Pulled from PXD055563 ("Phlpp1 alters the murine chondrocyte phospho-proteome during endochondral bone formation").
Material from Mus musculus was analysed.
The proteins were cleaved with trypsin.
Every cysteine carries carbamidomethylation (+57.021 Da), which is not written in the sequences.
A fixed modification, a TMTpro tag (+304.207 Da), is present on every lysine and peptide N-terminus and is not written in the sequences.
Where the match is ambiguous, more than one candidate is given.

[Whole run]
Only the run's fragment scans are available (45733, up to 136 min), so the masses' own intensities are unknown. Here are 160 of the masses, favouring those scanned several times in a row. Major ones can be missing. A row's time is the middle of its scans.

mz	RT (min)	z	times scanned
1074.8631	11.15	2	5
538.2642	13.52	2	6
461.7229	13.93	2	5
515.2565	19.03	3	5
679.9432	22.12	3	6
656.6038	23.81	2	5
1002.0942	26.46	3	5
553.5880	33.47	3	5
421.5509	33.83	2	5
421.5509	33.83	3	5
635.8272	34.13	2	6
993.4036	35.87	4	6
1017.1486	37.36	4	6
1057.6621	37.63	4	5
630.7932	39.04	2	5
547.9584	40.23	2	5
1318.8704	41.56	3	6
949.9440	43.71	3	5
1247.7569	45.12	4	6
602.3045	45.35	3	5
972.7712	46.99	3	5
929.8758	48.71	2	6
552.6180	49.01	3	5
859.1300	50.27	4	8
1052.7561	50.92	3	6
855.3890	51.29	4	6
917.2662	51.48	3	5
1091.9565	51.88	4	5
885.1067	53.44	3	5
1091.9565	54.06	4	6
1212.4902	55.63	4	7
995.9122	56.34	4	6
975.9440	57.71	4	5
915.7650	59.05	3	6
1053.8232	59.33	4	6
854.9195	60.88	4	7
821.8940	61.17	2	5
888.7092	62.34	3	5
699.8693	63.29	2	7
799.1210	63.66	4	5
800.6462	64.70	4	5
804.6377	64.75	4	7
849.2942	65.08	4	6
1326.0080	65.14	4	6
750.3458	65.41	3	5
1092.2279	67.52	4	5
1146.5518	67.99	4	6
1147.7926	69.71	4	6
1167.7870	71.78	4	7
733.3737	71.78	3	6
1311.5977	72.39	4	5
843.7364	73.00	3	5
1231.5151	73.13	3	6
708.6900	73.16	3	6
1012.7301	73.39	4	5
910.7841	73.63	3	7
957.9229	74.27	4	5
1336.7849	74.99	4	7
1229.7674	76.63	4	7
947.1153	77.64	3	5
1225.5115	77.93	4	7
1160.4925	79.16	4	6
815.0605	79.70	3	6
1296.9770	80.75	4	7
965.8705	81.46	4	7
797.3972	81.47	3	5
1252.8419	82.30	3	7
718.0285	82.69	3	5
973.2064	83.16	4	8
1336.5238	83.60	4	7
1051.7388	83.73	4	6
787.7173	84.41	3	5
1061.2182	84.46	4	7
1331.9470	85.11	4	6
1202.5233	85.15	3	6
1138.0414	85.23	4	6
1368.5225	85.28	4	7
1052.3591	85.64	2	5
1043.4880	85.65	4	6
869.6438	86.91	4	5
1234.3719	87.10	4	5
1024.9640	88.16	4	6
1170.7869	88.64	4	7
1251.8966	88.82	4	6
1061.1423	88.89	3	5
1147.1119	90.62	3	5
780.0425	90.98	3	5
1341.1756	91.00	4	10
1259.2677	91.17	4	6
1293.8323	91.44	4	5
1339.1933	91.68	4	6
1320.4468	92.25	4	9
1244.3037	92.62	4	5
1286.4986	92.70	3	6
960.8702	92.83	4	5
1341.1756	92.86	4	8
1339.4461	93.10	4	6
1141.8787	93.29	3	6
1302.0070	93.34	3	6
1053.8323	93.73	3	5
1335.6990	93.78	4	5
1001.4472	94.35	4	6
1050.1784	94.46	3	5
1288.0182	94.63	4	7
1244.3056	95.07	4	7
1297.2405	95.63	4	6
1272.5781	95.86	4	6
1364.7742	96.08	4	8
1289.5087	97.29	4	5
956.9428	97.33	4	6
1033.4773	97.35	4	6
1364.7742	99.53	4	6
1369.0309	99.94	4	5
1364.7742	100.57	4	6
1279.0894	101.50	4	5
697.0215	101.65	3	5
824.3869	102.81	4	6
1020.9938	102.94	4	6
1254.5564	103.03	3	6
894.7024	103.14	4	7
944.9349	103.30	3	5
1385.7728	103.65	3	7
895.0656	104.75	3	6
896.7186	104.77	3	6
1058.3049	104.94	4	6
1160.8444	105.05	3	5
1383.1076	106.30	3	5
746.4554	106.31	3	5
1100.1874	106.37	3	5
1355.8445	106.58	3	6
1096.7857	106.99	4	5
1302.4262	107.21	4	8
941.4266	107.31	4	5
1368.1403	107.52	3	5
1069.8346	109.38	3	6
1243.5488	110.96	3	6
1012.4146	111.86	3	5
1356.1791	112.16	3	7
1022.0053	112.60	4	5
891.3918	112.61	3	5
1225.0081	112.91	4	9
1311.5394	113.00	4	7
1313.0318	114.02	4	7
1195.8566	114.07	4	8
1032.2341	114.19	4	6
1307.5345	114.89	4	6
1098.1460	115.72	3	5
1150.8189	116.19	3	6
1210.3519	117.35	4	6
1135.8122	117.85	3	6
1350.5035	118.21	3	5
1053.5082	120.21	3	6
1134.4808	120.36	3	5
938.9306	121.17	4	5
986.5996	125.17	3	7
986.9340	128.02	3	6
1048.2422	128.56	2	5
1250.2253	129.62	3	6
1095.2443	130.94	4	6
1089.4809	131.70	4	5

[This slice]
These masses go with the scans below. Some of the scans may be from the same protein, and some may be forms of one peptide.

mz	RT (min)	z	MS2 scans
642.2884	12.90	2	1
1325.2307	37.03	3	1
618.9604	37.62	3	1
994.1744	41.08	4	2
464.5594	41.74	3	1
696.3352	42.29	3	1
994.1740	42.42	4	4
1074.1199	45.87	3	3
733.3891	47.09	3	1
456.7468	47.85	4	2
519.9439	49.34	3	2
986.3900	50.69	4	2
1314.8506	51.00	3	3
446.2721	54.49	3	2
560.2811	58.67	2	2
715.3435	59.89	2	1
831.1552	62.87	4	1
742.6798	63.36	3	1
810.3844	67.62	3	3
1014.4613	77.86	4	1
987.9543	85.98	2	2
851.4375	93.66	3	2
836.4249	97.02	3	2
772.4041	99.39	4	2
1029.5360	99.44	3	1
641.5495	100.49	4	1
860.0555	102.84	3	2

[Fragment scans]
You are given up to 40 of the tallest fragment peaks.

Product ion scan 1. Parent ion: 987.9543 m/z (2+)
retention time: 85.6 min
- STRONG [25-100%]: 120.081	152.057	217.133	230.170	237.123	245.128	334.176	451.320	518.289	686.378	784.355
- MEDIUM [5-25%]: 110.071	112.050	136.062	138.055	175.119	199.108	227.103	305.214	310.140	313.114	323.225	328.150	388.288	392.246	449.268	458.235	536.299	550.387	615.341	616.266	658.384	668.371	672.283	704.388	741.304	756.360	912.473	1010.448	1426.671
Peptide: SGS[Phospho]PAPETTNESVPFA
Probability correct: 99%
Peak labels:
| m/z | ion |
|---|---|
| 217.133 | int(PF-CO) |
| 686.378 | b5-H3PO4 |
| 784.355 | b5 |
| 334.176 | y3 |
| 518.289 | b3-H3PO4 |
| 245.128 | int(PF) |
| 237.123 | y2 |
| 120.081 | imm F |
| 227.103 | int(PE) |
| 912.473 | b7-H3PO4 |
| 305.214 | intact tag |
| 756.360 | a5 |
| 615.341 | b4-H3PO4 |
| 392.246 | b1 |
| 672.283 | int(PETTNE) |
| 199.108 | int(PE-CO) |
| 1010.448 | b7 |
| 310.140 | int(PET-H2O) |
| 328.150 | int(PET) |
| 616.266 | b3 |
| 449.268 | b2 |

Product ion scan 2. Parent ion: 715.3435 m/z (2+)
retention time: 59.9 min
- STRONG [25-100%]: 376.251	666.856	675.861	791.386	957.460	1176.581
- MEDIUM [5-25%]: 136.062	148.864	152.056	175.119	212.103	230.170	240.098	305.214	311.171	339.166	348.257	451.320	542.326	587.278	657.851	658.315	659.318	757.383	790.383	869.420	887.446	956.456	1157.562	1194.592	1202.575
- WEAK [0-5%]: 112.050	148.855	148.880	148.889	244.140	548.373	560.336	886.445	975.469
Peptide: APS[Phospho]PGSTWSR
Probability correct: 75%
Alternative assignments: APSPGSTWS[Phospho]R (confidence 15%); anything else (confidence 10%)
Too few site-determining ions to place the modification firmly.
Peak labels for the leading candidate:
| m/z | ion |
|---|---|
| 376.251 | b1 |
| 542.326 | b3-H3PO4 |
| 790.383 | y7 |
| 305.214 | intact tag |
| 175.119 | y1 |
| 348.257 | a1 |
| 956.456 | y9-H3PO4 |
| 244.140 | y2-H2O |

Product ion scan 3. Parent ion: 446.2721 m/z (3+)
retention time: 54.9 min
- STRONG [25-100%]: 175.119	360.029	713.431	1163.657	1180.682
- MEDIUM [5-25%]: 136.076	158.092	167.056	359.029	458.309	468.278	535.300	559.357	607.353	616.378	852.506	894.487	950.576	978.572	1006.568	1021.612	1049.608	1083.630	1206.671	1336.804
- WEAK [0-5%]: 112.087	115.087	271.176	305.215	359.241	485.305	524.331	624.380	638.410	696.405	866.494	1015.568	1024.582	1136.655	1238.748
Peptide: YRPGTVALR
Probability correct: 99%
Peak labels:
| m/z | ion |
|---|---|
| 713.431 | y7 |
| 175.119 | y1 |
| 1336.804 | parent |
| 1049.608 | b7 |
| 852.506 | y8-NH3 |
| 616.378 | y6 |
| 1021.612 | a7 |
| 978.572 | b6 |
| 468.278 | b1 |
| 950.576 | a6 |
| 607.353 | b2-NH3 |
| 158.092 | y1-NH3 |
| 136.076 | imm Y |
| 458.309 | y4 |
| 559.357 | y5 |
| 359.241 | y3 |
| 305.215 | intact tag |
| 112.087 | imm R-NH3 |
| 624.380 | b2 |
| 271.176 | y2-NH3 |
| 696.405 | y7-NH3 |

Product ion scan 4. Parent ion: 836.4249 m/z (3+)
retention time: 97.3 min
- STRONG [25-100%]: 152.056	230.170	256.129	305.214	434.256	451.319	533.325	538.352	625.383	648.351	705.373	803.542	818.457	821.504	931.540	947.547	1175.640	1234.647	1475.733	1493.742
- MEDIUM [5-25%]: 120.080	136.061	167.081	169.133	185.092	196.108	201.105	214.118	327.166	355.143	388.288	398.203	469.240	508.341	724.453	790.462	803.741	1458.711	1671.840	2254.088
Peptide: EVDGLLTSDPMGS[Phospho]PVSSK
Probability correct: 99%
Peak labels:
| m/z | ion |
|---|---|
| 625.383 | y3 |
| 818.457 | b5 |
| 451.319 | y1 |
| 947.547 | y7-H3PO4 |
| 1234.647 | b9 |
| 648.351 | b3 |
| 538.352 | y2 |
| 705.373 | b4 |
| 1175.640 | y9-H3PO4 |
| 434.256 | b1 |
| 821.504 | y5 |
| 931.540 | b6 |
| 305.214 | intact tag |
| 533.325 | b2 |
| 724.453 | y4 |
| 790.462 | a5 |

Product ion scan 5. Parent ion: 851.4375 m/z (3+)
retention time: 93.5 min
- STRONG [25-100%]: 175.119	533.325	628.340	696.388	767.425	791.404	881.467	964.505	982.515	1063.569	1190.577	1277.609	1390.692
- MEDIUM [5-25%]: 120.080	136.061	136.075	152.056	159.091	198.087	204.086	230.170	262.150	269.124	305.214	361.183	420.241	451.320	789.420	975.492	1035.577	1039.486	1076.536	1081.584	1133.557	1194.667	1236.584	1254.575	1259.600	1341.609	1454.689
Peptide: unassigned

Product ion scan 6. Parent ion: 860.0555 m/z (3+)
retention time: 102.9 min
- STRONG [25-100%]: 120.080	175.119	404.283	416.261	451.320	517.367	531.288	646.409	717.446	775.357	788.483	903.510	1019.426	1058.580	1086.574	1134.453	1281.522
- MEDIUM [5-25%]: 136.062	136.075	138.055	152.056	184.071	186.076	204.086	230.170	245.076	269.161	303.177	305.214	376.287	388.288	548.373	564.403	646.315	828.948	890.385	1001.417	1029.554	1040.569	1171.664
Peptide: VLEAADGS[Phospho]GIFDEDEDDLQR
Probability correct: 99%
Peak labels:
| m/z | ion |
|---|---|
| 1281.522 | y10 |
| 646.409 | b3 |
| 717.446 | b4 |
| 1134.453 | y9 |
| 1086.574 | b9-H3PO4 |
| 404.283 | b1 |
| 788.483 | b5 |
| 903.510 | b6 |
| 1019.426 | y8 |
| 416.261 | y3 |
| 775.357 | y6 |
| 517.367 | b2 |
| 175.119 | y1 |
| 531.288 | y4 |
| 120.080 | imm F |
| 890.385 | y7 |
| 305.214 | intact tag |
| 646.315 | y5 |
| 376.287 | a1 |
| 245.076 | int(DE) |
| 1001.417 | y8-H2O |
| 1029.554 | b8-H3PO4 |
| 303.177 | y2 |

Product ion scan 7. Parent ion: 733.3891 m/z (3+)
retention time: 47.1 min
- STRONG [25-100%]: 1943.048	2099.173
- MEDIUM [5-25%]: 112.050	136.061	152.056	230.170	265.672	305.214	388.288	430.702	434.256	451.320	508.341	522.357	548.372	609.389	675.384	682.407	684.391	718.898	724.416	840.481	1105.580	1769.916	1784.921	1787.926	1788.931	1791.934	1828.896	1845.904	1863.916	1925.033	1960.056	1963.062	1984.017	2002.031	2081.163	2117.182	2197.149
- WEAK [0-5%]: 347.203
Peptide: EEKPAAS[Phospho]DSSGK
Probability correct: 60%
Alternative assignments: EEKPAASDSS[Phospho]GK (confidence 15%); EEKPAASDS[Phospho]SGK (confidence 15%)
Too few site-determining ions to place the modification firmly.
Peak labels for the leading candidate:
| m/z | ion |
|---|---|
| 451.320 | y1 |
| 305.214 | intact tag |
| 1105.580 | y9-H3PO4 |
| 434.256 | b1 |
| 508.341 | y2 |
| 682.407 | y4 |

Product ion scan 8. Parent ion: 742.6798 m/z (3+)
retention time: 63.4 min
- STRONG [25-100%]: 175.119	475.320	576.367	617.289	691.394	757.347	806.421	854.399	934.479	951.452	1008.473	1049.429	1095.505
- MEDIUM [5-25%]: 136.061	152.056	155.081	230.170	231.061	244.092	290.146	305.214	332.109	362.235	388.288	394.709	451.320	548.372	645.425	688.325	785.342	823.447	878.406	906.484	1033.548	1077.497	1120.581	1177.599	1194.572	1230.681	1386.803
Peptide: GLTDDQVSGPPS[Phospho]APTEDR
Probability correct: 99%
Peak labels:
| m/z | ion |
|---|---|
| 854.399 | y8-H3PO4 |
| 1095.505 | y11-H3PO4 |
| 934.479 | b6 |
| 806.421 | b5 |
| 951.452 | y9-H3PO4 |
| 475.320 | b2 |
| 691.394 | b4 |
| 617.289 | y5 |
| 1008.473 | y10-H3PO4 |
| 1049.429 | y9 |
| 576.367 | b3 |
| 757.347 | y7-H3PO4 |
| 175.119 | y1 |
| 362.235 | b1 |
| 688.325 | y6 |
| 548.372 | a3 |
| 290.146 | y2 |
| 305.214 | intact tag |
| 906.484 | a6 |
| 231.061 | int(DD) |
| 1194.572 | y12-H3PO4 |
| 1033.548 | b7 |
| 1120.581 | b8 |
| 332.109 | int(TDD) |
| 155.081 | int(GP) |
| 244.092 | int(DQ) |
| 1177.599 | b9 |

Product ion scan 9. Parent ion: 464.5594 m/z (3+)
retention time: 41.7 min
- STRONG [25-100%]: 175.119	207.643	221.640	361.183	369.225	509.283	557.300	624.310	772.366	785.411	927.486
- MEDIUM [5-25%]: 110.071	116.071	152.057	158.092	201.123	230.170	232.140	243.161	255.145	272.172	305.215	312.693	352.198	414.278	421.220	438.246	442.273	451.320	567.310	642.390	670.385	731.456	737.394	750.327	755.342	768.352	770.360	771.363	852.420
Peptide: HDLDAS[Phospho]PPR
Probability correct: 99%
Peak labels:
| m/z | ion |
|---|---|
| 557.300 | b2 |
| 221.640 | b1++ |
| 509.283 | y5-H3PO4 |
| 624.310 | y6-H3PO4 |
| 369.225 | y3 |
| 175.119 | y1 |
| 785.411 | b4 |
| 442.273 | b1 |
| 305.215 | intact tag |
| 737.394 | y7-H3PO4 |
| 110.071 | imm H |
| 852.420 | y8-H3PO4 |
| 642.390 | a3 |
| 438.246 | y4-H3PO4 |
| 158.092 | y1-NH3 |
| 670.385 | b3 |
| 414.278 | a1 |
| 272.172 | y2 |
| 352.198 | y3-NH3 |
| 255.145 | y2-NH3 |

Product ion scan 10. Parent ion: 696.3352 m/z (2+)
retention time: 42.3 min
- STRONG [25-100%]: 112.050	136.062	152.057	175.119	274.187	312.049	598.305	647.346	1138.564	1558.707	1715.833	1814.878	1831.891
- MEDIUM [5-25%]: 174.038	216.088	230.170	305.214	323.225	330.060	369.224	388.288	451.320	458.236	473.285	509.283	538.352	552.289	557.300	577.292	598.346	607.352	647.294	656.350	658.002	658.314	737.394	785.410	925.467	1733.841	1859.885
Same neutral mass as scan 9, at another charge. Recurring here: scan 9's b2, b4, y1 and y3.
Peptide: HDLDAS[Phospho]PPR
Probability correct: 99%
Peak labels:
| m/z | ion |
|---|---|
| 647.346 | parent-H3PO4++ |
| 175.119 | y1 |
| 509.283 | y5-H3PO4 |
| 369.224 | y3 |
| 305.214 | intact tag |
| 925.467 | b6-H3PO4 |
| 785.410 | b4 |
| 737.394 | y7-H3PO4 |
| 557.300 | b2 |

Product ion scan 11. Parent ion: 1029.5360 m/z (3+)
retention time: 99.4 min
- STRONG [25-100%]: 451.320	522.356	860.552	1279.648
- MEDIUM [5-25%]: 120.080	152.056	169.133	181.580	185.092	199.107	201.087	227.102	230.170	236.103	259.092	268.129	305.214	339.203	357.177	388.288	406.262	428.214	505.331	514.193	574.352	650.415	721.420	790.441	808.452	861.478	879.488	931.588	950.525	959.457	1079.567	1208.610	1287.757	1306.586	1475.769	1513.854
Peptide: TVS[Phospho]FSAAEEAPVPEPSTAAPLQAK
Probability correct: 95%
Alternative assignments: TVSFS[Phospho]AAEEAPVPEPSTAAPLQAK (confidence 5%)
Too few site-determining ions to place the modification firmly.
Peak labels for the leading candidate:
| m/z | ion |
|---|---|
| 860.552 | y5 |
| 451.320 | y1 |
| 1279.648 | b10-H3PO4 |
| 522.356 | y2 |
| 1208.610 | b9-H3PO4 |
| 931.588 | y6 |
| 1287.757 | y10 |
| 879.488 | b6-H3PO4 |
| 227.102 | int(PE) |
| 650.415 | y3 |
| 950.525 | b7-H3PO4 |
| 959.457 | b6-H2O |
| 305.214 | intact tag |
| 406.262 | b1 |
| 1513.854 | y12 |
| 1079.567 | b8-H3PO4 |
| 808.452 | b5-H3PO4 |
| 721.420 | b4-H3PO4 |
| 120.080 | imm F |
| 574.352 | b3-H3PO4 |
| 505.331 | b2 |
| 428.214 | int(PSTAA) |
| 199.107 | int(PE-CO) |
| 339.203 | int(PLQ) |
| 201.087 | int(AE) |
| 1475.769 | b12-H3PO4 |
| 357.177 | int(PSTA) |
| 259.092 | int(EE) |
| 1306.586 | b9 |
| 185.092 | int(PS) |

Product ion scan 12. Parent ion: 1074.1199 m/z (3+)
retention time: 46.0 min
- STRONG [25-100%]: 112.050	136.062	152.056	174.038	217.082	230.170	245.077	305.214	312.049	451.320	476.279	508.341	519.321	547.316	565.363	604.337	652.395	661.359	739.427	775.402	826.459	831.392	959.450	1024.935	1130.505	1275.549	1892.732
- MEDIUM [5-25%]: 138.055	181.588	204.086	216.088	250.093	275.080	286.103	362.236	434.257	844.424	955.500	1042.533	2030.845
Peptide: GGGAGGNS[Phospho]DSDNIDSTDCNSESSSGGK
Probability correct: 70%
Alternative assignments: GGGAGGNSDS[Phospho]DNIDSTDCNSESSSGGK (confidence 30%)
Too few site-determining ions to place the modification firmly.
Peak labels for the leading candidate:
| m/z | ion |
|---|---|
| 826.459 | y6 |
| 565.363 | y3 |
| 739.427 | y5 |
| 775.402 | b7 |
| 652.395 | y4 |
| 547.316 | b4 |
| 604.337 | b5 |
| 1275.549 | b12-H3PO4 |
| 451.320 | y1 |
| 661.359 | b6 |
| 508.341 | y2 |
| 217.082 | int(TD) |
| 476.279 | b3 |
| 519.321 | a4 |
| 305.214 | intact tag |
| 959.450 | b9-H3PO4 |
| 362.236 | b1 |
| 955.500 | y7 |
| 275.080 | int(CN) |
| 1042.533 | y8 |
| 844.424 | b8-H3PO4 |

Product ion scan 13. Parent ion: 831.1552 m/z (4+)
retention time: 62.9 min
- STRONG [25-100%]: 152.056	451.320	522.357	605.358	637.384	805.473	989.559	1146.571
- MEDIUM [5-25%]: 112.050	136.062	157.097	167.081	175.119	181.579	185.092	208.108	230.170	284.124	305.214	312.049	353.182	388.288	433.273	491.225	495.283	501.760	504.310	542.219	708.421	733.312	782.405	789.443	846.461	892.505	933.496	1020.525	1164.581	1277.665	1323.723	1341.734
Peptide: QATPSGSSGSLSTSSSSS[Phospho]PPGTPSPADAK
Probability correct: 40%
Alternative assignments: QATPSGSSGSLSTSSSS[Phospho]SPPGTPSPADAK (confidence 10%); QATPSGSSGSLSTS[Phospho]SSSSPPGTPSPADAK (confidence 10%); QATPSGSSGSLSTSSS[Phospho]SSPPGTPSPADAK (confidence 10%); anything else (confidence 30%)
Too few site-determining ions to place the modification firmly.
Peak labels for the leading candidate:
| m/z | ion |
|---|---|
| 605.358 | b3 |
| 805.473 | y5 |
| 451.320 | y1 |
| 989.559 | y7 |
| 637.384 | y3 |
| 1146.571 | b10-H2O |
| 522.357 | y2 |
| 1341.734 | y11 |
| 708.421 | y4 |
| 433.273 | b1 |
| 504.310 | b2 |
| 1277.665 | b11 |
| 1323.723 | y11-H2O |
| 1164.581 | b10 |
| 495.283 | y7++ |
| 353.182 | int(PPGT) |
| 284.124 | int(PAD) |
| 846.461 | b6 |
| 892.505 | y6 |
| 305.214 | intact tag |
| 1020.525 | b8 |
| 789.443 | b5 |
| 933.496 | b7 |
| 185.092 | int(PS) |
| 167.081 | int(PS-H2O) |
| 157.097 | int(PS-CO) |

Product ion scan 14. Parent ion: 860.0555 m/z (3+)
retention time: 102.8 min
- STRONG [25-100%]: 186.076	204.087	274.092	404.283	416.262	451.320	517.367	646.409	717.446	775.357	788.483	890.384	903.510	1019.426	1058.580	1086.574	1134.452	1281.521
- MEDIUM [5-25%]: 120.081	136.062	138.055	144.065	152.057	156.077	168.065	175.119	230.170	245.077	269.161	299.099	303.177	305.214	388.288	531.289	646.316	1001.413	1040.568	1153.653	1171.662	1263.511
The same precursor as scan 6 and at about the same time. The peaks in common include that scan's y3, y4, y5, y6, y7, y8, y9 and y10.
Peptide: VLEAADGS[Phospho]GIFDEDEDDLQR
Probability correct: 99%
Peak labels:
| m/z | ion |
|---|---|
| 1281.521 | y10 |
| 717.446 | b4 |
| 646.409 | b3 |
| 788.483 | b5 |
| 1086.574 | b9-H3PO4 |
| 1134.452 | y9 |
| 404.283 | b1 |
| 903.510 | b6 |
| 775.357 | y6 |
| 416.262 | y3 |
| 1019.426 | y8 |
| 517.367 | b2 |
| 890.384 | y7 |
| 531.289 | y4 |
| 175.119 | y1 |
| 120.081 | imm F |
| 1001.413 | y8-H2O |
| 305.214 | intact tag |
| 646.316 | y5 |
| 1263.511 | y10-H2O |
| 245.077 | int(DE) |
| 303.177 | y2 |

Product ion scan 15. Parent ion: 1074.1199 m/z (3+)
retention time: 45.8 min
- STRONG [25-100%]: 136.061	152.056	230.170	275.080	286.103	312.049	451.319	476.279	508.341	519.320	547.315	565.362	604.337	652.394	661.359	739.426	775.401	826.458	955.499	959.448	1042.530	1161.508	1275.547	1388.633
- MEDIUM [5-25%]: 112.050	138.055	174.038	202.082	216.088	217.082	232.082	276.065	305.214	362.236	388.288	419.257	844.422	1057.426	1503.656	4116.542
Peptide: GGGAGGNS[Phospho]DSDNIDSTDCNSESSSGGK
Probability correct: 95%
Peak labels:
| m/z | ion |
|---|---|
| 826.458 | y6 |
| 565.362 | y3 |
| 547.315 | b4 |
| 739.426 | y5 |
| 652.394 | y4 |
| 775.401 | b7 |
| 661.359 | b6 |
| 1161.508 | b11-H3PO4 |
| 959.448 | b9-H3PO4 |
| 508.341 | y2 |
| 1275.547 | b12-H3PO4 |
| 604.337 | b5 |
| 451.319 | y1 |
| 476.279 | b3 |
| 1388.633 | b13-H3PO4 |
| 519.320 | a4 |
| 955.499 | y7 |
| 1042.530 | y8 |
| 275.080 | int(CN) |
| 305.214 | intact tag |
| 844.422 | b8-H3PO4 |
| 362.236 | b1 |
| 419.257 | b2 |
| 1503.656 | b14-H3PO4 |
| 276.065 | int(DC) |
| 1057.426 | b9 |
| 202.082 | int(NS) |
| 217.082 | int(TD) |

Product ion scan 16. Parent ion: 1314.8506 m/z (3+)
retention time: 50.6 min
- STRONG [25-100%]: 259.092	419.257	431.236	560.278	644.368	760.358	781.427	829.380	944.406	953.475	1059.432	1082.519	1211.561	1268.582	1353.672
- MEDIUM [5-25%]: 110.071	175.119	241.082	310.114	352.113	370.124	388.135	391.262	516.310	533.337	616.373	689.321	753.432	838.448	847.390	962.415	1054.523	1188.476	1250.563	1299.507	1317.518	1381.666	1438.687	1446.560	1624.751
Peptide: NPQHGDEEGLGGEEEEEEEEEEDDS[Phospho]AEEGGAAR
Probability correct: 99%
Peak labels:
| m/z | ion |
|---|---|
| 419.257 | b1 |
| 1268.582 | b9 |
| 644.368 | b3 |
| 953.475 | b6 |
| 944.406 | y10-H3PO4 |
| 431.236 | y5 |
| 1082.519 | b7 |
| 781.427 | b4 |
| 829.380 | y9-H3PO4 |
| 1211.561 | b8 |
| 560.278 | y6 |
| 760.358 | y8 |
| 259.092 | int(EE) |
| 1353.672 | a10 |
| 1059.432 | y11-H3PO4 |
| 241.082 | int(EE-H2O) |
| 1188.476 | y12-H3PO4 |
| 175.119 | y1 |
| 110.071 | imm H |
| 1381.666 | b10 |
| 616.373 | a3 |
| 1438.687 | b11 |
| 1317.518 | y13-H3PO4 |
| 689.321 | y7 |
| 753.432 | a4 |
| 1446.560 | y14-H3PO4 |
| 1250.563 | b9-H2O |
| 370.124 | int(EEE-H2O) |
| 838.448 | b5 |
| 1054.523 | a7 |
| 1624.751 | b13 |
| 310.114 | int(HGD) |
| 388.135 | int(EEE) |
| 391.262 | a1 |
| 516.310 | b2 |

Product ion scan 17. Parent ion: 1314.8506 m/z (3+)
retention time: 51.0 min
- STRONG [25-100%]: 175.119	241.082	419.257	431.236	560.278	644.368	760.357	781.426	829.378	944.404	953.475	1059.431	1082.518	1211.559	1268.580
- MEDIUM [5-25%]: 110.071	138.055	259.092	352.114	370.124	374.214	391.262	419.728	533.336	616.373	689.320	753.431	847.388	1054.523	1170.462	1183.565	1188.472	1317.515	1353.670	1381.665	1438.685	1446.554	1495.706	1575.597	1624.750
The same precursor as scan 16 and at about the same time. Shared peaks include that scan's b10, b11, b13, y1, y5, y6, y7 and y8.
Peptide: NPQHGDEEGLGGEEEEEEEEEEDDS[Phospho]AEEGGAAR
Probability correct: 99%
Peak labels:
| m/z | ion |
|---|---|
| 419.257 | b1 |
| 1268.580 | b9 |
| 644.368 | b3 |
| 944.404 | y10-H3PO4 |
| 953.475 | b6 |
| 431.236 | y5 |
| 1082.518 | b7 |
| 781.426 | b4 |
| 560.278 | y6 |
| 829.378 | y9-H3PO4 |
| 1211.559 | b8 |
| 760.357 | y8 |
| 1059.431 | y11-H3PO4 |
| 241.082 | int(EE-H2O) |
| 175.119 | y1 |
| 616.373 | a3 |
| 259.092 | int(EE) |
| 110.071 | imm H |
| 753.431 | a4 |
| 1188.472 | y12-H3PO4 |
| 1381.665 | b10 |
| 1317.515 | y13-H3PO4 |
| 1353.670 | a10 |
| 689.320 | y7 |
| 1054.523 | a7 |
| 1183.565 | a8 |
| 1495.706 | b12 |
| 1446.554 | y14-H3PO4 |
| 1624.750 | b13 |
| 391.262 | a1 |
| 1575.597 | y15-H3PO4 |
| 419.728 | b5++ |
| 374.214 | y4 |
| 1438.685 | b11 |

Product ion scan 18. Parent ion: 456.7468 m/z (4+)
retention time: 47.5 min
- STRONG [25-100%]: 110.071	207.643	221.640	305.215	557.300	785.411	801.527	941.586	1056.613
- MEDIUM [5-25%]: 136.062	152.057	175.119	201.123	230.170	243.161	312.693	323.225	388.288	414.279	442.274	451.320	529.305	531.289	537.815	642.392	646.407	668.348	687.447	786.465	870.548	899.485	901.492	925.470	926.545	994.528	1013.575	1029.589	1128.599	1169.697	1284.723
Relative to scan 9, this peptide measures about 432.30 Da heavier. Recurring here: scan 9's b1, b1++, b2 and b4. Moved by the same mass: that scan's y3 to 801.527 (y4 here).
Peptide: HDLDAS[Phospho]PPRK
Probability correct: 99%
Peak labels:
| m/z | ion |
|---|---|
| 557.300 | b2 |
| 221.640 | b1++ |
| 801.527 | y4 |
| 1056.613 | y7-H3PO4 |
| 941.586 | y6-H3PO4 |
| 110.071 | imm H |
| 305.215 | intact tag |
| 785.411 | b4 |
| 442.274 | b1 |
| 1284.723 | y9-H3PO4 |
| 642.392 | a3 |
| 1169.697 | y8-H3PO4 |
| 451.320 | y1 |
| 414.279 | a1 |
| 925.470 | b6-H3PO4 |
| 687.447 | y3-NH3 |
| 529.305 | a2 |
| 870.548 | y5-H3PO4 |

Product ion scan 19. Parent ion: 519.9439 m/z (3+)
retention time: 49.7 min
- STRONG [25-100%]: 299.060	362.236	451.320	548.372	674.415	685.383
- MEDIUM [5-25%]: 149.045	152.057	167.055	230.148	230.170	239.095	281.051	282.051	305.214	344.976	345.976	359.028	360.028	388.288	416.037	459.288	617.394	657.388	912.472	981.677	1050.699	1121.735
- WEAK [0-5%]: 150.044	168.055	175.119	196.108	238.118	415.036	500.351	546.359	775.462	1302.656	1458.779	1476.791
Peptide: GPPETGS[Phospho]PK
Probability correct: 95%
Peak labels:
| m/z | ion |
|---|---|
| 362.236 | b1 |
| 548.372 | y2 |
| 451.320 | y1 |
| 674.415 | y4-H3PO4 |
| 685.383 | b4 |
| 305.214 | intact tag |
| 617.394 | y3-H3PO4 |
| 657.388 | a4 |
| 459.288 | b2 |
| 912.472 | b7-H3PO4 |
| 775.462 | y5-H3PO4 |

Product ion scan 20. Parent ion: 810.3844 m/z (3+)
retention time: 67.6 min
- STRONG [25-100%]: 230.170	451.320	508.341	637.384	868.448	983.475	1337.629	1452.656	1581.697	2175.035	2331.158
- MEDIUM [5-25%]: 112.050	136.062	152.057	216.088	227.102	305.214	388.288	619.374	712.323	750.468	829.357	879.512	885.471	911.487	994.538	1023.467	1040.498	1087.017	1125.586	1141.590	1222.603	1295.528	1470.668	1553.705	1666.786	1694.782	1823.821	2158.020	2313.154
Peptide: RYEDDGIS[Phospho]DDEIEGK
Probability correct: 99%
Peak labels:
| m/z | ion |
|---|---|
| 983.475 | b5 |
| 1452.656 | b10-H3PO4 |
| 1581.697 | b11-H3PO4 |
| 637.384 | y3 |
| 508.341 | y2 |
| 868.448 | b4 |
| 1337.629 | b9-H3PO4 |
| 451.320 | y1 |
| 305.214 | intact tag |
| 750.468 | y4 |
| 1040.498 | b6 |
| 1823.821 | b13-H3PO4 |
| 619.374 | y3-H2O |
| 879.512 | y5 |
| 1222.603 | b8-H3PO4 |
| 1694.782 | b12-H3PO4 |
| 1023.467 | b6-NH3 |
| 994.538 | y6 |

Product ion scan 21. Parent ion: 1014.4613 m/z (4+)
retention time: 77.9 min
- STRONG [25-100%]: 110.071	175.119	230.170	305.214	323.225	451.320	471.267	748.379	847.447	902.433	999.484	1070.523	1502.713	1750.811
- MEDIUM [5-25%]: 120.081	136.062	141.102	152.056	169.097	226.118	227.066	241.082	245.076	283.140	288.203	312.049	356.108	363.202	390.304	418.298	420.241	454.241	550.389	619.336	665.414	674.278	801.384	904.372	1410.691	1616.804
Peptide: DAGAEVPSGAGHGPCT[Phospho]PPPAPAN[Deamidated]FEDVAPTGSGEPGAAR via the M+1 peak
Probability correct: 85%
Alternative assignments: anything else (confidence 15%)
Peak labels:
| m/z | ion |
|---|---|
| 999.484 | y11 |
| 748.379 | b5 |
| 847.447 | b6 |
| 471.267 | y5 |
| 1750.811 | b16-H3PO4 |
| 175.119 | y1 |
| 1070.523 | y12 |
| 110.071 | imm H |
| 305.214 | intact tag |
| 902.433 | y10 |
| 801.384 | y9 |
| 454.241 | y5-NH3 |
| 245.076 | int(ED) |
| 619.336 | b4 |
| 1410.691 | b13 |
| 420.241 | b1 |
| 141.102 | int(PA-CO) |
| 363.202 | int(PPPA) |
| 226.118 | int(PGA) |
| 169.097 | int(PA) |
| 227.066 | int(ED-H2O) |
| 120.081 | imm F |

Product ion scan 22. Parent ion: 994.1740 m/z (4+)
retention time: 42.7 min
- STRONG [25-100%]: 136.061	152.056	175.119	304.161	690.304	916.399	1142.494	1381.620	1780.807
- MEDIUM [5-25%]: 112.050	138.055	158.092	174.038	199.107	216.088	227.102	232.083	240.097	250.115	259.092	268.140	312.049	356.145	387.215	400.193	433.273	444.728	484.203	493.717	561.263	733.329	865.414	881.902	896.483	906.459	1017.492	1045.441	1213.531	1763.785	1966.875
Peptide: QRS[Phospho]DDESPSTSSGSSDADQRDPAAPEPEEQEER
Probability correct: 80%
Alternative assignments: QRSDDES[Phospho]PSTSSGSSDADQRDPAAPEPEEQEER (confidence 5%); anything else (confidence 15%)
Too few site-determining ions to place the modification firmly.
Peak labels for the leading candidate:
| m/z | ion |
|---|---|
| 1381.620 | y12 |
| 1780.807 | y15 |
| 916.399 | y7 |
| 1142.494 | y9 |
| 175.119 | y1 |
| 304.161 | y2 |
| 690.304 | y5 |
| 400.193 | int(DQR) |
| 227.102 | int(PE) |
| 1966.875 | y17 |
| 561.263 | y4 |
| 1763.785 | y15-NH3 |
| 1017.492 | b6-H3PO4 |
| 444.728 | b5-H3PO4++ |
| 1213.531 | y10 |
| 387.215 | b4-H3PO4++ |
| 199.107 | int(PE-CO) |
| 356.145 | int(EPE) |
| 158.092 | y1-NH3 |
| 1045.441 | y8 |
| 484.203 | int(PEEQ) |
| 881.902 | y15-H2O++ |
| 493.717 | b5++ |
| 259.092 | int(EE) |
| 433.273 | b1 |

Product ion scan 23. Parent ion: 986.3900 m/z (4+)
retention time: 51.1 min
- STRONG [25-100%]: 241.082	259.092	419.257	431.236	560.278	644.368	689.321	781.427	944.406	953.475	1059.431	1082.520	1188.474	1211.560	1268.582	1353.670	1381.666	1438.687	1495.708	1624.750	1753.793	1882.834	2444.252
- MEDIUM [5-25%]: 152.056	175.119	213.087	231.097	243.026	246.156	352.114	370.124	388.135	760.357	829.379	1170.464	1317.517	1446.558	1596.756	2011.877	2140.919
Same neutral mass as scan 16, at another charge and at about the same time. Recurring here: scan 16's b10, b11, b13, y1, y5, y6, y7 and y8.
Peptide: NPQHGDEEGLGGEEEEEEEEEEDDS[Phospho]AEEGGAAR
Probability correct: 99%
Peak labels:
| m/z | ion |
|---|---|
| 1268.582 | b9 |
| 1624.750 | b13 |
| 431.236 | y5 |
| 241.082 | int(EE-H2O) |
| 1381.666 | b10 |
| 259.092 | int(EE) |
| 560.278 | y6 |
| 1753.793 | b14 |
| 419.257 | b1 |
| 1211.560 | b8 |
| 944.406 | y10-H3PO4 |
| 1082.520 | b7 |
| 1059.431 | y11-H3PO4 |
| 1882.834 | b15 |
| 644.368 | b3 |
| 1438.687 | b11 |
| 1353.670 | a10 |
| 953.475 | b6 |
| 689.321 | y7 |
| 1495.708 | b12 |
| 781.427 | b4 |
| 1188.474 | y12-H3PO4 |
| 829.379 | y9-H3PO4 |
| 175.119 | y1 |
| 2011.877 | b16 |
| 2140.919 | b17 |
| 370.124 | int(EEE-H2O) |
| 760.357 | y8 |
| 1317.517 | y13-H3PO4 |
| 246.156 | y2 |
| 388.135 | int(EEE) |
| 231.097 | int(EE-CO) |
| 1446.558 | y14-H3PO4 |
| 1596.756 | a13 |

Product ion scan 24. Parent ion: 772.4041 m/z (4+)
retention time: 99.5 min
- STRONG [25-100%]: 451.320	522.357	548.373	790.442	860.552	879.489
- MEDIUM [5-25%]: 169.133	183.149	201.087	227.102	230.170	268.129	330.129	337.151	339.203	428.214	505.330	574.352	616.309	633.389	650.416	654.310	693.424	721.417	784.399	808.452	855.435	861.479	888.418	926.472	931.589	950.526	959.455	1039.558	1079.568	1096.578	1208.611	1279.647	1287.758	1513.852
Same neutral mass as scan 11, at another charge and at about the same time. The peaks in common include that scan's b2, y1, y2, y3, y5, y6, y10 and y12.
Peptide: TVS[Phospho]FSAAEEAPVPEPSTAAPLQAK
Probability correct: 90%
Alternative assignments: T[Phospho]VSFSAAEEAPVPEPSTAAPLQAK (confidence 10%)
Too few site-determining ions to place the modification firmly.
Peak labels for the leading candidate:
| m/z | ion |
|---|---|
| 860.552 | y5 |
| 451.320 | y1 |
| 522.357 | y2 |
| 879.489 | b6-H3PO4 |
| 950.526 | b7-H3PO4 |
| 808.452 | b5-H3PO4 |
| 721.417 | b4-H3PO4 |
| 888.418 | b5-H2O |
| 959.455 | b6-H2O |
| 650.416 | y3 |
| 1287.758 | y10 |
| 1079.568 | b8-H3PO4 |
| 931.589 | y6 |
| 1208.611 | b9-H3PO4 |
| 1279.647 | b10-H3PO4 |
| 227.102 | int(PE) |
| 201.087 | int(AE) |
| 1513.852 | y12 |
| 428.214 | int(PSTAA) |
| 574.352 | b3-H3PO4 |
| 633.389 | y3-NH3 |
| 505.330 | b2 |
| 339.203 | int(PLQ) |
| 330.129 | int(AEE) |

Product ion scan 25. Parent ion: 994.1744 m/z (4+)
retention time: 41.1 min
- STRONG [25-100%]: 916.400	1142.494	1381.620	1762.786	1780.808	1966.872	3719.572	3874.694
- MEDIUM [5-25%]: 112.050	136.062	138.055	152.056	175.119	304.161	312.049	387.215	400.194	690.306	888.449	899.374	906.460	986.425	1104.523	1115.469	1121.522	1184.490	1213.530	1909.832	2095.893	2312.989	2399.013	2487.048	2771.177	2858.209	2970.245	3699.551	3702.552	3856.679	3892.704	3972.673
Peptide: QRS[Phospho]DDESPSTSSGSSDADQRDPAAPEPEEQEER
Probability correct: 90%
Peak labels:
| m/z | ion |
|---|---|
| 1780.808 | y15 |
| 1381.620 | y12 |
| 916.400 | y7 |
| 1142.494 | y9 |
| 1966.872 | y17 |
| 1762.786 | y15-H2O |
| 175.119 | y1 |
| 888.449 | b5-H3PO4 |
| 1104.523 | b7-H3PO4 |
| 2487.048 | y23 |
| 986.425 | b5 |
| 304.161 | y2 |
| 400.194 | int(DQR) |
| 1213.530 | y10 |
| 2312.989 | y21 |
| 2095.893 | b18-H3PO4 |
| 690.306 | y5 |
| 1115.469 | b6 |
| 1184.490 | b7-H2O |
| 2970.245 | y28-H2O |
| 387.215 | b4-H3PO4++ |
| 1909.832 | b16-H3PO4 |
| 899.374 | y7-NH3 |

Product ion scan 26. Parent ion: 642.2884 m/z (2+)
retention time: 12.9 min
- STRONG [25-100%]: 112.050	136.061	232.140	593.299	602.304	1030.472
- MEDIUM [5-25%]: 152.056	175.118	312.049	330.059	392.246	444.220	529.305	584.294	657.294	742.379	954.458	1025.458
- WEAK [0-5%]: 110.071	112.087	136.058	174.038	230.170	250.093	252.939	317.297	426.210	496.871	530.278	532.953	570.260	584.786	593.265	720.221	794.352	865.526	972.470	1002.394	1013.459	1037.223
Peptide: SHSGS[Phospho]PDGR
Probability correct: 95%
Peak labels:
| m/z | ion |
|---|---|
| 593.299 | parent-H3PO4++ |
| 232.140 | y2 |
| 444.220 | y4 |
| 954.458 | b7-H3PO4 |
| 742.379 | b5-H3PO4 |
| 175.118 | y1 |
| 392.246 | b1 |
| 529.305 | b2 |
| 657.294 | y7-H3PO4 |
| 794.352 | y8-H3PO4 |
| 570.260 | y6-H3PO4 |
| 112.087 | imm R-NH3 |
| 110.071 | imm H |
| 426.210 | y4-H2O |

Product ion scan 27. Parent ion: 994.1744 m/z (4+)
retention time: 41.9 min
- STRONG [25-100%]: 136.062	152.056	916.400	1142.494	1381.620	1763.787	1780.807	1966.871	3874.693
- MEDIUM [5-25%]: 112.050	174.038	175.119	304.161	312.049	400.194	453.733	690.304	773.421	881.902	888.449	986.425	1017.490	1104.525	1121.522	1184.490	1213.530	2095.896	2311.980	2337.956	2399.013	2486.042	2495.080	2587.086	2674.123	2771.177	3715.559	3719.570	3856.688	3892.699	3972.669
The same precursor as scan 25. The peaks in common include that scan's y2, y5, y7, y9, y10, y12, y15 and y17.
Peptide: QRS[Phospho]DDESPSTSSGSSDADQRDPAAPEPEEQEER
Probability correct: 65%
Alternative assignments: QRSDDES[Phospho]PSTSSGSSDADQRDPAAPEPEEQEER (confidence 25%)
Too few site-determining ions to place the modification firmly.
Peak labels for the leading candidate:
| m/z | ion |
|---|---|
| 1780.807 | y15 |
| 1381.620 | y12 |
| 916.400 | y7 |
| 1142.494 | y9 |
| 1966.871 | y17 |
| 1763.787 | y15-NH3 |
| 175.119 | y1 |
| 986.425 | b5 |
| 888.449 | b5-H3PO4 |
| 304.161 | y2 |
| 1104.525 | b7-H3PO4 |
| 690.304 | y5 |
| 1213.530 | y10 |
| 773.421 | b4-H3PO4 |
| 1017.490 | b6-H3PO4 |
| 1184.490 | b7-H2O |
| 2095.896 | b18-H3PO4 |
| 881.902 | y15-H2O++ |
| 400.194 | int(DQR) |
| 2495.080 | b21-H3PO4 |

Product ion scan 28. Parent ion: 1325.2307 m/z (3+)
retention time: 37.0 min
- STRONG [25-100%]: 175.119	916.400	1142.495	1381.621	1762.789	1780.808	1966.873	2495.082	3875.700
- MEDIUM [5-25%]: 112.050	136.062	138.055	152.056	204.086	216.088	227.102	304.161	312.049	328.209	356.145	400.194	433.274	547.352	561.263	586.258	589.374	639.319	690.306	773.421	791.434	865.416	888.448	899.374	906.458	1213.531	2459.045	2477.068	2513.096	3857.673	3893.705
Peptide: QRSDDES[Phospho]PSTSSGSSDADQRDPAAPEPEEQEER
Probability correct: 45%
Alternative assignments: QRSDDESPSTSSGSS[Phospho]DADQRDPAAPEPEEQEER (confidence 10%); QRSDDESPSTS[Phospho]SGSSDADQRDPAAPEPEEQEER (confidence 5%); QRSDDESPSTSS[Phospho]GSSDADQRDPAAPEPEEQEER (confidence 5%); anything else (confidence 35%)
Too few site-determining ions to place the modification firmly.
Peak labels for the leading candidate:
| m/z | ion |
|---|---|
| 1381.621 | y12 |
| 1780.808 | y15 |
| 916.400 | y7 |
| 1142.495 | y9 |
| 1762.789 | y15-H2O |
| 2495.082 | b21-H3PO4 |
| 1966.873 | y17 |
| 175.119 | y1 |
| 888.448 | b5-H2O |
| 304.161 | y2 |
| 400.194 | int(DQR) |
| 906.458 | b5 |
| 773.421 | b4-H2O |
| 1213.531 | y10 |
| 690.306 | y5 |
| 561.263 | y4 |
| 227.102 | int(PE) |
| 791.434 | b4 |
| 589.374 | b2 |
| 356.145 | int(EPE) |
| 899.374 | y7-NH3 |
| 433.274 | b1 |

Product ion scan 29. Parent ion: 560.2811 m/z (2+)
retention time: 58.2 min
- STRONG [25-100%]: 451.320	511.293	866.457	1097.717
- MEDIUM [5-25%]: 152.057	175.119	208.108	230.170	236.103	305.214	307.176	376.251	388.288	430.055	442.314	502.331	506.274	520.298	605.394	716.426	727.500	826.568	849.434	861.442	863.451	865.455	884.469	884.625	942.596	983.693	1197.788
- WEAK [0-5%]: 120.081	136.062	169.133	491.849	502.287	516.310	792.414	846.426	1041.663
Peptide: AAS[Phospho]LSMR
Probability correct: 98%
Peak labels:
| m/z | ion |
|---|---|
| 511.293 | parent-H3PO4++ |
| 305.214 | intact tag |
| 175.119 | y1 |
| 716.426 | b5-H3PO4 |
| 506.274 | y4 |
| 376.251 | b1 |
| 516.310 | b3-H3PO4 |

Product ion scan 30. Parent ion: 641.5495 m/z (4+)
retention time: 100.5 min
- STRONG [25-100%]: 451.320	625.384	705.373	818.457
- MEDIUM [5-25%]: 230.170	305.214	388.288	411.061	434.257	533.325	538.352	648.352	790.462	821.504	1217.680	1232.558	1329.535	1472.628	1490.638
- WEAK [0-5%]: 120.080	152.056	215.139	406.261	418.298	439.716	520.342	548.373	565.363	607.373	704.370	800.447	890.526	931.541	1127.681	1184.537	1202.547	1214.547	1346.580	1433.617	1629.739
Peptide: no peptide assigned

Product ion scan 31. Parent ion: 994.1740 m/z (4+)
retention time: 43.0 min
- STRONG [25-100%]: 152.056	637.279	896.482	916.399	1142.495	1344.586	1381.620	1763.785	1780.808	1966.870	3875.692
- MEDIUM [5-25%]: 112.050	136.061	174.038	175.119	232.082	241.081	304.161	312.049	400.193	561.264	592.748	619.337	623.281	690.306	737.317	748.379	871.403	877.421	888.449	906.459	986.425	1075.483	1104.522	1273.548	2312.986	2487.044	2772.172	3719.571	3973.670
The same precursor as scan 25, but 2 min later. Shared peaks include scan 25's y5, y7, y9, y12, y15, y17, y21 and y23.
Peptide: QRS[Phospho]DDESPSTSSGSSDADQRDPAAPEPEEQEER
Probability correct: 60%
Alternative assignments: QRSDDES[Phospho]PSTSSGSSDADQRDPAAPEPEEQEER (confidence 25%); anything else (confidence 15%)
Too few site-determining ions to place the modification firmly.
Peak labels for the leading candidate:
| m/z | ion |
|---|---|
| 1780.808 | y15 |
| 1381.620 | y12 |
| 916.399 | y7 |
| 1142.495 | y9 |
| 1966.870 | y17 |
| 1763.785 | y15-NH3 |
| 175.119 | y1 |
| 2772.172 | y26 |
| 888.449 | b5-H3PO4 |
| 986.425 | b5 |
| 304.161 | y2 |
| 2487.044 | y23 |
| 400.193 | int(DQR) |
| 690.306 | y5 |
| 2312.986 | y21 |
| 592.748 | b7-H2O++ |
| 3973.670 | parent |
| 1104.522 | b7-H3PO4 |
| 871.403 | b4 |
| 561.264 | y4 |

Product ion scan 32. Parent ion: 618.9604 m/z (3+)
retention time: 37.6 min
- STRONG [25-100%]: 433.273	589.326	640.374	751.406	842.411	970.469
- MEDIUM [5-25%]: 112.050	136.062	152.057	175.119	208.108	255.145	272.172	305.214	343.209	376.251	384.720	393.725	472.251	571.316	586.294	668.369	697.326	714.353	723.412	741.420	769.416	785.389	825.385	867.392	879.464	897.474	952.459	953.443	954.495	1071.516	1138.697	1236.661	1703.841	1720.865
Peptide: AGSS[Phospho]PTQGAQNEAPR
Probability correct: 85%
Alternative assignments: AGS[Phospho]SPTQGAQNEAPR (confidence 15%)
Too few site-determining ions to place the modification firmly.
Peak labels for the leading candidate:
| m/z | ion |
|---|---|
| 842.411 | y8 |
| 433.273 | b2 |
| 589.326 | b4-H3PO4 |
| 970.469 | y9 |
| 586.294 | y5 |
| 272.172 | y2 |
| 714.353 | y6 |
| 785.389 | y7 |
| 343.209 | y3 |
| 953.443 | y9-NH3 |
| 376.251 | b1 |
| 255.145 | y2-NH3 |
| 952.459 | y9-H2O |
| 175.119 | y1 |
| 472.251 | y4 |
| 1071.516 | y10 |
| 697.326 | y6-NH3 |
| 867.392 | b6-H2O |
| 305.214 | intact tag |
| 825.385 | y8-NH3 |

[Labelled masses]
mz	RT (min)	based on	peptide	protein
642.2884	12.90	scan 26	SHSGS[Phospho]PDGR	Rbmx2
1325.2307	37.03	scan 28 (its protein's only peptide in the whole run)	QRSDDES[Phospho]PSTSSGSSDADQRDPAAPEPEEQEER (only a guess)	Ube2e3, if the peptide is right (rests on one peptide)
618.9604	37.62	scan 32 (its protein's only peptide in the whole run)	AGSS[Phospho]PTQGAQNEAPR (site uncertain)	Tcf20 (rests on one peptide)
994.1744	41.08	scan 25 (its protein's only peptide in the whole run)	QRS[Phospho]DDESPSTSSGSSDADQRDPAAPEPEEQEER	Ube2e3 (rests on one peptide)
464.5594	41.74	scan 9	HDLDAS[Phospho]PPR	Bud13
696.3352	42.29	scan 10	HDLDAS[Phospho]PPR	Bud13
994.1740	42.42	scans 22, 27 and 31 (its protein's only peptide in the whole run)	QRS[Phospho]DDESPSTSSGSSDADQRDPAAPEPEEQEER (site uncertain)	Ube2e3 (rests on one peptide)
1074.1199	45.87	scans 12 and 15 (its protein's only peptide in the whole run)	GGGAGGNS[Phospho]DSDNIDSTDCNSESSSGGK	Ankhd1 (rests on one peptide)
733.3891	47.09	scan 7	EEKPAAS[Phospho]DSSGK (site uncertain)	Tfg
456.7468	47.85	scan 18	HDLDAS[Phospho]PPRK	Bud13
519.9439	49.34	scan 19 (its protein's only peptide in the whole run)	GPPETGS[Phospho]PK	Ank1 (rests on one peptide)
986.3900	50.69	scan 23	NPQHGDEEGLGGEEEEEEEEEEDDS[Phospho]AEEGGAAR	Kdm2a
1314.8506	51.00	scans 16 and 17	NPQHGDEEGLGGEEEEEEEEEEDDS[Phospho]AEEGGAAR	Kdm2a
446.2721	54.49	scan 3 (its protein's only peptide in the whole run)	YRPGTVALR	H3-3a (or a close relative) (rests on one peptide)
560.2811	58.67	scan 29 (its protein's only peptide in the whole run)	AAS[Phospho]LSMR	Bnip3l (rests on one peptide)
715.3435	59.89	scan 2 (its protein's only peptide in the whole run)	APS[Phospho]PGSTWSR (site uncertain)	Klrg2 (rests on one peptide)
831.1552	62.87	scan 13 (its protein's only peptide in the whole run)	QATPSGSSGSLSTSSSSS[Phospho]PPGTPSPADAK (only a guess)	Cebpb, if the peptide is right (rests on one peptide)
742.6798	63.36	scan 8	GLTDDQVSGPPS[Phospho]APTEDR	Tfg
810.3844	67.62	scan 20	RYEDDGIS[Phospho]DDEIEGK	Kdm2a
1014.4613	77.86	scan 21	DAGAEVPSGAGHGPCT[Phospho]PPPAPAN[Deamidated]FEDVAPTGSGEPGAAR via the M+1 peak	Setd1a
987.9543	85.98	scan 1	SGS[Phospho]PAPETTNESVPFA	Setd1a
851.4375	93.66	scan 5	unknown	-
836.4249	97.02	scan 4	EVDGLLTSDPMGS[Phospho]PVSSK	Atxn2l
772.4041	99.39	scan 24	TVS[Phospho]FSAAEEAPVPEPSTAAPLQAK (site uncertain)	Setd1a
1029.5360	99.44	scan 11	TVS[Phospho]FSAAEEAPVPEPSTAAPLQAK (site uncertain)	Setd1a
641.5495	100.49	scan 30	unknown	-
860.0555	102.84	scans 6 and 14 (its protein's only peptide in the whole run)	VLEAADGS[Phospho]GIFDEDEDDLQR	Atxn3 (rests on one peptide)

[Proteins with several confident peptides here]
- Scans 1, 11, 21 and 24: 3 peptides of Histone-lysine N-methyltransferase SETD1A (Setd1a, E9PYH6). These scans cover residues 481-496, 538-576 and 1174-1197 of its 1716 residues.
- Scans 7 and 8: 2 peptides of TFG protein (Tfg, Q9Z1A1). These scans cover residues 145-156 and 187-204 of its 397 residues.
- Scans 9, 10 and 18: 2 peptides of BUD13 homolog (Bud13, Q8R149). These scans cover residues 233-242 of its 637 residues.
- Scans 16, 17, 20 and 23: 2 peptides of Lysine-specific demethylase 2A (Kdm2a, P59997). These scans cover residues 21-35 and 844-876 of its 1161 residues.